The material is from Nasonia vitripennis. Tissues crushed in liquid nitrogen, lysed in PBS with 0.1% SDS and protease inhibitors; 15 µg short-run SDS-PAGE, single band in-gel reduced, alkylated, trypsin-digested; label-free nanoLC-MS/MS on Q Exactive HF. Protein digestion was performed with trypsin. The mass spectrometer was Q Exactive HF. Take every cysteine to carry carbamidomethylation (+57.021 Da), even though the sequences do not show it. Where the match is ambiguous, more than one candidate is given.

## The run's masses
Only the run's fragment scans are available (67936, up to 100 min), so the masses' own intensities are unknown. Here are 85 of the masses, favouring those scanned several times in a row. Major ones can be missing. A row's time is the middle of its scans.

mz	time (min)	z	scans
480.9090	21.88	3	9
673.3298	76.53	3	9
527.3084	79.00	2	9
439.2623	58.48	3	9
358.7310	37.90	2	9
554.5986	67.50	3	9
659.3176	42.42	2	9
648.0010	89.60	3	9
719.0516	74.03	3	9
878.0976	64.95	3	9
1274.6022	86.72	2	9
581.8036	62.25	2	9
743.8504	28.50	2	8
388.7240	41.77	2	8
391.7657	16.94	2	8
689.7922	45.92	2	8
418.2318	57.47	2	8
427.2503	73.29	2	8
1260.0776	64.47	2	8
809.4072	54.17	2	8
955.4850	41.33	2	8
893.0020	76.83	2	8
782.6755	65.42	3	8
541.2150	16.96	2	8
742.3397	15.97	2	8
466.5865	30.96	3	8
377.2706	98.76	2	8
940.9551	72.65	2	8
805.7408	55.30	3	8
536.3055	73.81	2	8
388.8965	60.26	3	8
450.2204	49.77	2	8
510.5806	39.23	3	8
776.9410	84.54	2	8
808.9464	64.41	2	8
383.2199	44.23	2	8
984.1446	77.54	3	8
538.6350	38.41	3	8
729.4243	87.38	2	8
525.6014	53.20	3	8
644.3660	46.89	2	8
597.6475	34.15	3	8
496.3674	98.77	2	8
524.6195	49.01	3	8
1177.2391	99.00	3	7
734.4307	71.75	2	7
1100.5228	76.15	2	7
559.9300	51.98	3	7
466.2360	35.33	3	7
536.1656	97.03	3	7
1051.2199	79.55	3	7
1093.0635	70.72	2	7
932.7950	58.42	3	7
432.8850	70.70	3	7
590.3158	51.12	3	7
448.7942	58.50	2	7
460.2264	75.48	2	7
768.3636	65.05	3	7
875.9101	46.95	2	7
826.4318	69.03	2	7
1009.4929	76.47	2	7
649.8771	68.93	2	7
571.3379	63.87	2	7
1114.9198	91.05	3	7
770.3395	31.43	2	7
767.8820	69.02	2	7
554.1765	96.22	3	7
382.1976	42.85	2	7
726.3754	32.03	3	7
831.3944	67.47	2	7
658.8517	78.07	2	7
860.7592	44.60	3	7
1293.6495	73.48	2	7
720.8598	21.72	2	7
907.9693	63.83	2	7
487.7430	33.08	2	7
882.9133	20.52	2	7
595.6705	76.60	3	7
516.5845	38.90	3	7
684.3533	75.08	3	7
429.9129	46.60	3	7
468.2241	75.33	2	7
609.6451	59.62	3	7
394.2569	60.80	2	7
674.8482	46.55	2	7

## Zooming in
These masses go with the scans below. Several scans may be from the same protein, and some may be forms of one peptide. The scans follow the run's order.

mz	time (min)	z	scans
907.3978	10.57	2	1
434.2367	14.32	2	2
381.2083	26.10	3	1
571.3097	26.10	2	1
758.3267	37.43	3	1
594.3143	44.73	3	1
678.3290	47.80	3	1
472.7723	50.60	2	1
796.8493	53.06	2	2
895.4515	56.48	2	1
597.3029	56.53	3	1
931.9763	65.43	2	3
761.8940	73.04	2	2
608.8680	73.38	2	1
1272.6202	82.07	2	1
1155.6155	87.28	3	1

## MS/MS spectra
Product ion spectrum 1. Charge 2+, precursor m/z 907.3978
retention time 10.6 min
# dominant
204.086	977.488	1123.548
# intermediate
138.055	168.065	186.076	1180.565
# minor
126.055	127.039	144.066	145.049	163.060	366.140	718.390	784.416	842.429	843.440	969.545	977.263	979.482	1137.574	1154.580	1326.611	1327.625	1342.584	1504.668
Identified fragments: no assignments
Candidate: unidentified

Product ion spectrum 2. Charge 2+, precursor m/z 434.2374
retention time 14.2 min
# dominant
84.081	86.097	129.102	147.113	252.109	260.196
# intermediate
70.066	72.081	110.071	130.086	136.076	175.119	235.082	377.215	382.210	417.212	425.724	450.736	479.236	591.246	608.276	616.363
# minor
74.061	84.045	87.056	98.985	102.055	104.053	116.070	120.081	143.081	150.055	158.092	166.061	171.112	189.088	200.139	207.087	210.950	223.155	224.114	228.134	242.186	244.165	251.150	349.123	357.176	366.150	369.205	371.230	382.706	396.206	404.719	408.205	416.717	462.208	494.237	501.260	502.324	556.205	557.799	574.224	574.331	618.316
Identified fragments: 147.113 is y1 +K, 260.196 is y2 +I, 502.324 is y4 +IE, 616.363 is y5 +N, 377.215 is y6(2+) +H, 252.109 is b2 +NH, 366.150 is b3 +N, 479.236 is b4 +I, 608.276 is b5 +E, 129.102 is y1-18, 130.086 is y1-17, 242.186 is y2-18, 371.230 is y3-18, 235.082 is b2-17, 349.123 is b3-17, 462.208 is b4-17, 591.246 is b5-17, 87.056 is a1, 224.114 is a2, 425.724 is precursor-17(2+), 200.139 is NI-28 internal, 228.134 is NI internal, 357.176 is NIE internal, 494.237 is HNIE internal, 84.045 is imm. E-18, 84.081 is imm. K-17, 86.097 is imm. L/I, 102.055 is imm. E, 110.071 is imm. H
Candidate: NHNIEIK [very high, 99%]

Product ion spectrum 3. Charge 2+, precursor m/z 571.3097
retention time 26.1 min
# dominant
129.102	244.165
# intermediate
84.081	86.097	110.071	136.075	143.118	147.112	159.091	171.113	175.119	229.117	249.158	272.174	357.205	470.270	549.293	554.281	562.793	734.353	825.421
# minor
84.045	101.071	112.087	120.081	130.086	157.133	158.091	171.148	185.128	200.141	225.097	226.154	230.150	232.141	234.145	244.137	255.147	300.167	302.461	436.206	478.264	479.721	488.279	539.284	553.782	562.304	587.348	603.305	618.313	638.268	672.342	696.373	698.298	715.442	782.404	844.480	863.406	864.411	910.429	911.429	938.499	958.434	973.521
Identified fragments: 175.119 is y1 +R, 272.174 is y2 +P, 470.270 is y4 +PT, 357.205 is y6(2+) +SR, 478.264 is y8(2+) +LE, 300.167 is b2 +WL, 672.342 is b5 +ESR, 158.091 is y1-17, 255.147 is y2-17, 696.373 is y6-17, 825.421 is y7-17, 938.499 is y8-17, 562.304 is precursor-18(2+), 562.793 is precursor-17(2+), 84.045 is imm. E-18, 86.097 is imm. L/I, 112.087 is imm. R-17, 159.091 is imm. W
Candidate: WLESRPTPR [very high, 98%]

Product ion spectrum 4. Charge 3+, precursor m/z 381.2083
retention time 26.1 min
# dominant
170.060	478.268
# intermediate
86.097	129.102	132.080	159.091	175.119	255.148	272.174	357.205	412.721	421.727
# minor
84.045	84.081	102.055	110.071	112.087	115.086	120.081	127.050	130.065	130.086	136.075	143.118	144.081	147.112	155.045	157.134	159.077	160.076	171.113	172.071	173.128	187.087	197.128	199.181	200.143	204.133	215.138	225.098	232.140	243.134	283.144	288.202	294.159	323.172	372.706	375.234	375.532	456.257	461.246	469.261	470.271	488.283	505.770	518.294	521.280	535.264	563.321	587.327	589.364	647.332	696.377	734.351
The same neutral mass as scan 3, at another charge and at about the same time. Recurring here: that scan's y1, y2, y4, y6(2+) and y8(2+).
Identified fragments: 175.119 is y1 +R, 272.174 is y2 +P, 470.271 is y4 +PT, 357.205 is y6(2+) +SR, 421.727 is y7(2+) +E, 478.268 is y8(2+) +L, 255.148 is y2-17, 696.377 is y6-17, 412.721 is y7-18(2+), 469.261 is y8-18(2+), 375.532 is precursor-17(3+), 215.138 is LE-28 internal, 243.134 is LE internal, 84.045 is imm. E-18, 86.097 is imm. L/I, 102.055 is imm. E, 112.087 is imm. R-17, 159.091 is imm. W
Candidate: WLESRPTPR [very high, 99%]

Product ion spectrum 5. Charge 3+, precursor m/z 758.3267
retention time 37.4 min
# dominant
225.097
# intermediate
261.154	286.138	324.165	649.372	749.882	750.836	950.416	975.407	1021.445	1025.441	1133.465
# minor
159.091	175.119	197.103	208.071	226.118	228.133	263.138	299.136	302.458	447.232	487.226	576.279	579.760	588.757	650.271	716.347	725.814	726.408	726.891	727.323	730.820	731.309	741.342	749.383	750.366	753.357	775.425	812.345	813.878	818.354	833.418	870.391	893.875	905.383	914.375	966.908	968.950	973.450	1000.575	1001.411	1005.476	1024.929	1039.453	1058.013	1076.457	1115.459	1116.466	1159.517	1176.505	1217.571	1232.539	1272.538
Identified fragments: 261.154 is y2 +NK, 447.232 is y3 +W, 576.279 is y4 +E, 950.416 is y8, 1021.445 is y9 +A, 579.760 is y10(2+) +H, 1272.538 is y11 +N, 730.820 is y13(2+) +GM, 812.345 is y14(2+) +Y, 893.875 is y15(2+) +Y, 975.407 is y16(2+) +Y, 1024.929 is y17(2+) +V, 225.097 is b2 +SH, 324.165 is b3 +V, 487.226 is b4 +Y, 870.391 is b7 +YYG, 1001.411 is b8 +M, 1115.459 is b9 +N, 966.908 is y16-17(2+), 197.103 is a2, 263.138 is VY internal, 159.091 is imm. W, 1116.466 is b9+i
Candidate: SHVYYYGMNHAGSETEWNK [very high, 99%]

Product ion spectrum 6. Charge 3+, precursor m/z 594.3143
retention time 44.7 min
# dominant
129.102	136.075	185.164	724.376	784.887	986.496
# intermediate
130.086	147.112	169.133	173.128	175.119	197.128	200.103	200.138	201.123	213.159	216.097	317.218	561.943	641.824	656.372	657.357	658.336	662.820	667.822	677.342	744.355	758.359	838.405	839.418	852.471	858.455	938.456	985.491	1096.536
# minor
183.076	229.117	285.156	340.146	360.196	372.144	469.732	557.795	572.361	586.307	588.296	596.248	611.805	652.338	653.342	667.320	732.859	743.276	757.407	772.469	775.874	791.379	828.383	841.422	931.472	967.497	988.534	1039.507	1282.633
Identified fragments: 175.119 is y1 +R, 724.376 is y6, 852.471 is y7 +K, 967.497 is y8 +D, 1096.536 is y9 +E, 1282.633 is y11 +SV, 641.824 is y11(2+), 677.342 is y12(2+) +A, 784.887 is y14(2+) +SQ, 841.422 is y15(2+) +L, 213.159 is b2 +VL, 732.859 is y13-17(2+), 775.874 is y14-18(2+), 185.164 is a2, 136.075 is imm. Y
Candidate: VLSQASVEDKPAFAYR [very high, 99%]

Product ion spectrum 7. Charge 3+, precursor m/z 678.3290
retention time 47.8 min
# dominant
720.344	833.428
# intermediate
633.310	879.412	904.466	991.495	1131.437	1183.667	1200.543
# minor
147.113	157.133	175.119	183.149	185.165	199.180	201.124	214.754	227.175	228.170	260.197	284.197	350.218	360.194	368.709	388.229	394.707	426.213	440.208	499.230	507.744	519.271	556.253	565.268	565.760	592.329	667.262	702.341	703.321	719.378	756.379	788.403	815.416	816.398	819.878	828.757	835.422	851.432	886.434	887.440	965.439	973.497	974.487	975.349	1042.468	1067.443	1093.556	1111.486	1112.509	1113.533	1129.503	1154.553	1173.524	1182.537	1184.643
Identified fragments: 175.119 is y1 +R, 388.229 is y3 +NV, 519.271 is y4 +M, 633.310 is y5 +N, 720.344 is y6 +S, 833.428 is y7 +L, 904.466 is y8 +A, 991.495 is y9 +S, 1154.553 is y10 +Y, 350.218 is b3 +LVH, 719.378 is b7, 360.194 is b7(2+), 879.412 is b8 +C, 440.208 is b8(2+), 1042.468 is b9 +Y, 1129.503 is b10 +S, 1200.543 is b11 +A, 702.341 is y6-18, 703.321 is y6-17, 815.416 is y7-18, 816.398 is y7-17, 887.440 is y8-17, 973.497 is y9-18, 1111.486 is b10-18, 556.253 is b10-18(2+), 1182.537 is b11-18, 185.165 is a2, 201.124 is LS internal
Candidate: LVHPTGNCYSALSNMNVR [very high, 99%]

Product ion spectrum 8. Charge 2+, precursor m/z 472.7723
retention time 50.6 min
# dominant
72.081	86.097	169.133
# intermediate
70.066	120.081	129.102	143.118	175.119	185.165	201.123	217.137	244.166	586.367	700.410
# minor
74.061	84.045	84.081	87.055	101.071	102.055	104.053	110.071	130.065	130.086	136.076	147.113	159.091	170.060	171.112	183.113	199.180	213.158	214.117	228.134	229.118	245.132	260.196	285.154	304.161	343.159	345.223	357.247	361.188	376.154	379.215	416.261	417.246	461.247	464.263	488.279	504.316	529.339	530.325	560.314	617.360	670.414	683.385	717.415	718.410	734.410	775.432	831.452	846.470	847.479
Identified fragments: 175.119 is y1 +R, 345.223 is y3 +GI, 416.261 is y4 +A, 586.367 is y6 +GL, 700.410 is y7 +N, 831.452 is y8 +M, 245.132 is b2 +LM, 683.385 is y7-17, 217.137 is a2, 285.154 is NGL internal, 86.097 is imm. L/I, 87.055 is imm. N, 104.053 is imm. M
Candidate: LMNGLAGIR [very high, 99%]

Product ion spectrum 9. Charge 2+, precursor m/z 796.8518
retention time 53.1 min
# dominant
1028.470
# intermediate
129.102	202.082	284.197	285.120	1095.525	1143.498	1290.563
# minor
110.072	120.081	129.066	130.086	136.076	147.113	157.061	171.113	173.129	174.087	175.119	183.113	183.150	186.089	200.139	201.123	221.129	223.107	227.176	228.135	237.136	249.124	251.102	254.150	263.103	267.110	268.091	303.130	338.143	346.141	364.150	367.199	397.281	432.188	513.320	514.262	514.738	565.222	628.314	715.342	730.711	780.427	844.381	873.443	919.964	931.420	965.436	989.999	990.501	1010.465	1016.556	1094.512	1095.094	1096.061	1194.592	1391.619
Identified fragments: 147.113 is y1 +K, 367.199 is y3 +GY, 514.262 is y4 +F, 628.314 is y5 +N, 715.342 is y6 +S, 844.381 is y7 +E, 931.420 is y8 +S, 1028.470 is y9 +P, 514.738 is y9(2+), 1143.498 is y10 +D, 1290.563 is y11 +F, 1391.619 is y12 +T, 202.082 is b2 +NS, 303.130 is b3 +T, 565.222 is b5 +FD, 129.102 is y1-18, 130.086 is y1-17, 1010.465 is y9-18, 285.120 is b3-18, 432.188 is b4-18, 174.087 is a2, 221.129 is TF-28 internal, 249.124 is TF internal, 263.103 is FD internal, 346.141 is TFD-18 internal, 364.150 is TFD internal, 120.081 is imm. F, 136.076 is imm. Y
Candidate: NSTFDPSESNFGYK [high, 90%]

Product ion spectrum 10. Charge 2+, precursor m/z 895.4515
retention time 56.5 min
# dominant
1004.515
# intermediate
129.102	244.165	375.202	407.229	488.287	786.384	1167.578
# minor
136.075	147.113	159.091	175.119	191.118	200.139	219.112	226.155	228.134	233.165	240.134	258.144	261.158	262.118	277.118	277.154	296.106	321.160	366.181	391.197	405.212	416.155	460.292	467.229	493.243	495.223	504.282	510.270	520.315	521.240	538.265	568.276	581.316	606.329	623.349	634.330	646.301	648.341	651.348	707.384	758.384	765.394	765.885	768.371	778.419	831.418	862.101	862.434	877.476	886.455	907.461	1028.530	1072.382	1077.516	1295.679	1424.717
Identified fragments: 175.119 is y1 +R, 707.384 is y7, 778.419 is y8 +A, 907.461 is y9 +E, 1004.515 is y10 +P, 1167.578 is y11 +Y, 1295.679 is y12 +K, 648.341 is y12(2+), 1424.717 is y13 +E, 219.112 is b2 +AF, 366.181 is b3 +F, 495.223 is b4 +E, 786.384 is b6 +KY, 768.371 is b6-18, 191.118 is a2, 467.229 is a4, 758.384 is a6, 240.134 is EK-18 internal, 258.144 is EK internal, 277.118 is FE internal, 277.154 is IY internal, 405.212 is FEK internal, 568.276 is FEKY internal, 136.075 is imm. Y
Candidate: AFFEKYPEAGAGAIYR [very high, 99%]

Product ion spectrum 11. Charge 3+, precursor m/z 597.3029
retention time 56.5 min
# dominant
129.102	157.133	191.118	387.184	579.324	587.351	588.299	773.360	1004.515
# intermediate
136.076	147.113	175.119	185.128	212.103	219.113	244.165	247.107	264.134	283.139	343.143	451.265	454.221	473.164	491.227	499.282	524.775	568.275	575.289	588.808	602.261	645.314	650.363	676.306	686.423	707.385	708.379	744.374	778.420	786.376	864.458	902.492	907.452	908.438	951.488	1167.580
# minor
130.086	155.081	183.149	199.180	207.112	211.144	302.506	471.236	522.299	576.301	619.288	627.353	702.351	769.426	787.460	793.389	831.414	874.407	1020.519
Same neutral mass as scan 10, in a different charge state and at about the same time. Recurring here: that scan's b2, b6, y1, y7, y8, y10 and y11.
Identified fragments: 175.119 is y1 +R, 451.265 is y3 +IY, 522.299 is y4 +A, 579.324 is y5 +G, 650.363 is y6 +A, 707.385 is y7 +G, 778.420 is y8 +A, 1004.515 is y10 +PE, 1167.580 is y11 +Y, 219.113 is b2 +AF, 786.376 is b6, 575.289 is y11-18(2+), 191.118 is a2, 568.275 is FEKY internal, 136.076 is imm. Y
Candidate: AFFEKYPEAGAGAIYR [very high, 99%]

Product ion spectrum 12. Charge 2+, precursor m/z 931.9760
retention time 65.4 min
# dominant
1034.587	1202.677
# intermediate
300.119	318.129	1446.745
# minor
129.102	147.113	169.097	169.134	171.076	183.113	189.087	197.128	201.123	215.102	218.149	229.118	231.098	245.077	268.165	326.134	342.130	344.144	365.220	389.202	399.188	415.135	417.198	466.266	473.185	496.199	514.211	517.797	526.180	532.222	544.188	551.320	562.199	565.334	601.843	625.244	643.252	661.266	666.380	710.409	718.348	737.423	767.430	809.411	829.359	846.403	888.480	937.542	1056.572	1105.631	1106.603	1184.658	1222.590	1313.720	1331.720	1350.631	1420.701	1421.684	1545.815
Identified fragments: 147.113 is y1 +K, 218.149 is y2 +A, 365.220 is y3 +F, 466.266 is y4 +T, 565.334 is y5 +V, 666.380 is y6 +T, 767.430 is y7 +T, 937.542 is y9 +GL, 1034.587 is y10 +P, 517.797 is y10(2+), 1105.631 is y11 +A, 1202.677 is y12 +P, 601.843 is y12(2+), 1331.720 is y13 +E, 1446.745 is y14 +D, 1545.815 is y15 +V, 189.087 is b2 +ST, 318.129 is b3 +E, 417.198 is b4 +V, 532.222 is b5 +D, 661.266 is b6 +E, 829.359 is b8 +PA, 129.102 is y1-18, 201.123 is y2-17, 1184.658 is y12-18, 1313.720 is y13-18, 171.076 is b2-18, 300.119 is b3-18, 399.188 is b4-18, 514.211 is b5-18, 643.252 is b6-18, 389.202 is a4, 169.097 is PA internal, 215.102 is VD internal, 229.118 is EV internal, 231.098 is TE internal, 245.077 is DE internal, 268.165 is PGL internal, 326.134 is EVD-18 internal, 342.130 is DEP internal, 344.144 is EVD internal, 473.185 is EVDE internal
Candidate: STEVDEPAPGLTTVTFAK [very high, 99%]

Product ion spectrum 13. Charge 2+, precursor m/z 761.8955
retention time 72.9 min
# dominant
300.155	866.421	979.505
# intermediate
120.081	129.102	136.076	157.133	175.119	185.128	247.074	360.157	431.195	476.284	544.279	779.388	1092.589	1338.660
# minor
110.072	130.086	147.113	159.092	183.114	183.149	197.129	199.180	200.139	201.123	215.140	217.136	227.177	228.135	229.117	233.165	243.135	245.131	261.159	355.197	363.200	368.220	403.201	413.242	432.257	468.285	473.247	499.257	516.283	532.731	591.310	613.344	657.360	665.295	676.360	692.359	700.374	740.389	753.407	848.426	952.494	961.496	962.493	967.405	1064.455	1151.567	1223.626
Identified fragments: 175.119 is y1 +R, 363.200 is y3 +ST, 476.284 is y4 +I, 591.310 is y5 +D, 692.359 is y6 +T, 779.388 is y7 +S, 866.421 is y8 +S, 979.505 is y9 +L, 1092.589 is y10 +L, 1223.626 is y11 +M, 1338.660 is y12 +D, 185.128 is b2 +AI, 300.155 is b3 +D, 431.195 is b4 +M, 544.279 is b5 +L, 657.360 is b6 +L, 961.496 is y9-18, 157.133 is a2, 403.201 is a4, 516.283 is a5, 183.114 is LS-18 internal, 199.180 is LL-28 internal, 201.123 is LS internal, 217.136 is ML-28 internal, 227.177 is LL internal, 229.117 is ID internal, 245.131 is ML internal, 247.074 is DM internal, 360.157 is IDM internal, 962.493 is y9-18+i
Candidate: AIDMLLSSTDISTR [very high, 99%]

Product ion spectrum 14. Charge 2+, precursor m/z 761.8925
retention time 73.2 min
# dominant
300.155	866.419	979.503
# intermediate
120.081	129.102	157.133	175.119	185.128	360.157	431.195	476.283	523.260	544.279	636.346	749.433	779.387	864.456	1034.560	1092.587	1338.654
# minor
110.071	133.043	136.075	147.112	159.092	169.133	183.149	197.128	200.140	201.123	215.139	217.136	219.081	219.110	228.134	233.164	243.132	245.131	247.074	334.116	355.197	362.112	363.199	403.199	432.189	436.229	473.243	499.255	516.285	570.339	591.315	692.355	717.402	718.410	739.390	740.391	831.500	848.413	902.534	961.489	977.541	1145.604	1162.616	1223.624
Same precursor as scan 13 and at about the same time. The peaks in common include scan 13's y4, y6, y7, y8, y9, y10, y11 and y12.
Identified fragments: 175.119 is y1 +R, 363.199 is y3 +ST, 476.283 is y4 +I, 692.355 is y6 +TD, 779.387 is y7 +S, 866.419 is y8 +S, 979.503 is y9 +L, 1092.587 is y10 +L, 1223.624 is y11 +M, 1338.654 is y12 +D, 185.128 is b2 +AI, 300.155 is b3 +D, 431.195 is b4 +M, 544.279 is b5 +L, 848.413 is y8-18, 961.489 is y9-18, 157.133 is a2, 403.199 is a4, 516.285 is a5, 201.123 is LS internal, 217.136 is ML-28 internal, 219.081 is DM-28 internal, 245.131 is ML internal, 247.074 is DM internal, 360.157 is IDM internal, 473.243 is IDML internal
Candidate: AIDMLLSSTDISTR [very high, 99%]
Apparently also in the isolation window: SGGCQGLDLISNFR, charge 2, m/z 762.37; its peaks: 362.112 is b4, 436.229 is y3, 523.260 is y4, 636.346 is y5, 749.433 is y6, 864.456 is y7, 977.541 is y8, 1034.560 is y9, 1162.616 is y10

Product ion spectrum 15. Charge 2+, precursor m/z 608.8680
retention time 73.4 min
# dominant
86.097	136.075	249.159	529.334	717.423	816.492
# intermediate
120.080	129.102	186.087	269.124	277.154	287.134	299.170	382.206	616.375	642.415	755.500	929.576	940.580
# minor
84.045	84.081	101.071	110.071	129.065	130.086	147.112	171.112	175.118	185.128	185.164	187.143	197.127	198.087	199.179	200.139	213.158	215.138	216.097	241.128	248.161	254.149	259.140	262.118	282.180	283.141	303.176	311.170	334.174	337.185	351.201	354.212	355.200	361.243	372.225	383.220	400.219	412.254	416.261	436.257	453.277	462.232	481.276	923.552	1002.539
Identified fragments: 147.112 is y1 +K, 248.161 is y2 +T, 361.243 is y3 +I, 529.334 is y5 +PA, 642.415 is y6 +I, 755.500 is y7 +L, 940.580 is y9 +GQ, 277.154 is b2 +YL, 334.174 is b3 +G, 462.232 is b4 +Q, 129.102 is y1-18, 130.086 is y1-17, 923.552 is y9-17, 259.140 is b2-18, 249.159 is a2, 171.112 is LG internal, 185.128 is AI internal, 187.143 is IT-28 internal, 197.127 is IT-18 internal, 215.138 is IT internal, 282.180 is IPA internal, 299.170 is LGQ internal, 412.254 is LGQL internal, 84.045 is imm. Q-17, 84.081 is imm. K-17, 86.097 is imm. L/I, 101.071 is imm. Q, 136.075 is imm. Y
Candidate: YLGQLIPAITK [very high, 99%]
Apparently also in the isolation window: AGGTLVTSLLGAR, charge 2, m/z 608.36; its peaks: 129.065 is b2, 175.118 is y1, 186.087 is b3, 287.134 is b4, 303.176 is y3, 400.219 is b5, 416.261 is y4, 616.375 is y6, 717.423 is y7, 816.492 is y8, 929.576 is y9

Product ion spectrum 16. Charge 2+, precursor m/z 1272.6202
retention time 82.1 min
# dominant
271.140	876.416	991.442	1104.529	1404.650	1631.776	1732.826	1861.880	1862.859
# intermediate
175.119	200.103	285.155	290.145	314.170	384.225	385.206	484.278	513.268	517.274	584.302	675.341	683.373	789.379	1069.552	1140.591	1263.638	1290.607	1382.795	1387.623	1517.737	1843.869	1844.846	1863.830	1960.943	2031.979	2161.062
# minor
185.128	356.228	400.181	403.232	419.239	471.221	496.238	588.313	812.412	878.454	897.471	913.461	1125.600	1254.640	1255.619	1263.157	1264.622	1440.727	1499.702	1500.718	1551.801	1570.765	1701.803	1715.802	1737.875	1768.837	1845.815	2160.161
Identified fragments: 175.119 is y1 +R, 290.145 is y2 +D, 403.232 is y3 +I, 517.274 is y4 +N, 588.313 is y5 +A, 675.341 is y6 +S, 789.379 is y7 +N, 876.416 is y8 +S, 991.442 is y9 +D, 1104.529 is y10 +L, 1290.607 is y11 +W, 1404.650 is y12 +N, 1517.737 is y13 +I, 1631.776 is y14 +N, 1732.826 is y15 +T, 1861.880 is y16 +E, 1960.943 is y17 +V, 2031.979 is y18 +A, 200.103 is b2 +AQ, 271.140 is b3 +A, 384.225 is b4 +L, 513.268 is b5 +E, 584.302 is b6 +A, 683.373 is b7 +V, 812.412 is b8 +E, 913.461 is b9 +T, 1140.591 is b11 +NI, 1254.640 is b12 +N, 1440.727 is b13 +W, 1387.623 is y12-17, 1500.718 is y13-17, 1715.802 is y15-17, 1843.869 is y16-18, 1844.846 is y16-17, 496.238 is b5-17, 356.228 is a4, 185.128 is AL internal, 314.170 is ALE internal, 385.206 is ALEA internal
Candidate: AQALEAVETNINWLDSNSANIDR [very high, 99%]

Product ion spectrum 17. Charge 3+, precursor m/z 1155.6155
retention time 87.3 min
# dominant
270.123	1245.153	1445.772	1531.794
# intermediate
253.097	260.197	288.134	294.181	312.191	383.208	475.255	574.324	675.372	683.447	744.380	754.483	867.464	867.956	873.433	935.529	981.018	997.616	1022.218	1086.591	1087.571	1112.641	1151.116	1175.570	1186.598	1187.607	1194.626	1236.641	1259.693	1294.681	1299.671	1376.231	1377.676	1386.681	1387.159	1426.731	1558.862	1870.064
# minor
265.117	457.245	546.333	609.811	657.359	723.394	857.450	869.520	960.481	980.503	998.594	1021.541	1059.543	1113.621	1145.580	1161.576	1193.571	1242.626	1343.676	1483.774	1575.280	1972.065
Identified fragments: 260.197 is y2 +IK, 683.447 is y6, 754.483 is y7 +A, 869.520 is y8 +D, 997.616 is y9 +K, 1112.641 is y10 +D, 1259.693 is y11 +F, 1445.772 is y12 +W, 723.394 is y12(2+), 1558.862 is y13 +I, 1870.064 is y16 +PTL, 935.529 is y16(2+), 1086.591 is y19(2+) +NST, 1151.116 is y20(2+) +E, 1194.626 is y21(2+) +S, 1245.153 is y22(2+) +T, 1294.681 is y23(2+) +V, 1376.231 is y24(2+) +Y, 1426.731 is y25(2+) +T, 1531.794 is y27(2+) +PI, 1021.541 is y27(3+), 288.134 is b2 +WT, 1236.641 is y22-17(2+), 270.123 is b2-18, 383.208 is b3-18, 857.450 is b7-18, 265.117 is TY internal, 294.181 is TIP-18 internal, 312.191 is TIP internal, 475.255 is PITY internal, 574.324 is PITYV internal, 675.372 is PITYVT internal
Candidate: WTIPITYVTSENSTPTLIWFDKDAPNLVIK at M+2 [very high, 99%]

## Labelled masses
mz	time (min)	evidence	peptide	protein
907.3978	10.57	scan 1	no label	-
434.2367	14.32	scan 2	NHNIEIK	Aminopeptidase (A0A7M7TCR3)
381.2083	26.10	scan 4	WLESRPTPR	Aminopeptidase (A0A7M7TCR3)
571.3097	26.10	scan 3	WLESRPTPR	Aminopeptidase (A0A7M7TCR3)
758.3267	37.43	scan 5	SHVYYYGMNHAGSETEWNK	Aminopeptidase (A0A7M7TCR3)
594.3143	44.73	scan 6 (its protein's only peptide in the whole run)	VLSQASVEDKPAFAYR	beta-N-acetylhexosaminidase (A0A7M7QIX6) (rests on one peptide)
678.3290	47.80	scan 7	LVHPTGNCYSALSNMNVR	Aminopeptidase (A0A7M7TCR3)
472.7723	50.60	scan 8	LMNGLAGIR	Aminopeptidase (A0A7M7TCR3)
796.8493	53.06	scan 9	NSTFDPSESNFGYK	Aminopeptidase (A0A7M7TCR3)
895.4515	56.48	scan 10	AFFEKYPEAGAGAIYR	Aminopeptidase (A0A7M7TCR3)
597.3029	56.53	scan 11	AFFEKYPEAGAGAIYR	Aminopeptidase (A0A7M7TCR3)
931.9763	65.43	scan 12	STEVDEPAPGLTTVTFAK	Aminopeptidase (A0A7M7TCR3)
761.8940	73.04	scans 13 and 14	AIDMLLSSTDISTR	Aminopeptidase (A0A7M7TCR3)
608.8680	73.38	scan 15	YLGQLIPAITK	Aminopeptidase (A0A7M7TCR3)
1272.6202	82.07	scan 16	AQALEAVETNINWLDSNSANIDR	Aminopeptidase (A0A7M7TCR3)
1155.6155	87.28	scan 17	WTIPITYVTSENSTPTLIWFDKDAPNLVIK at M+2	Aminopeptidase (A0A7M7TCR3)

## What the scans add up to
- Scans 2, 3, 4, 5, 7, 8, 9, 10, 11, 12, 13, 14, 15, 16 and 17: 12 peptides of Aminopeptidase (A0A7M7TCR3). These scans cover residues 143-149, 235-270, 566-609, 701-714, 787-805, 822-830, 891-901 and 914-961 of its 964 residues.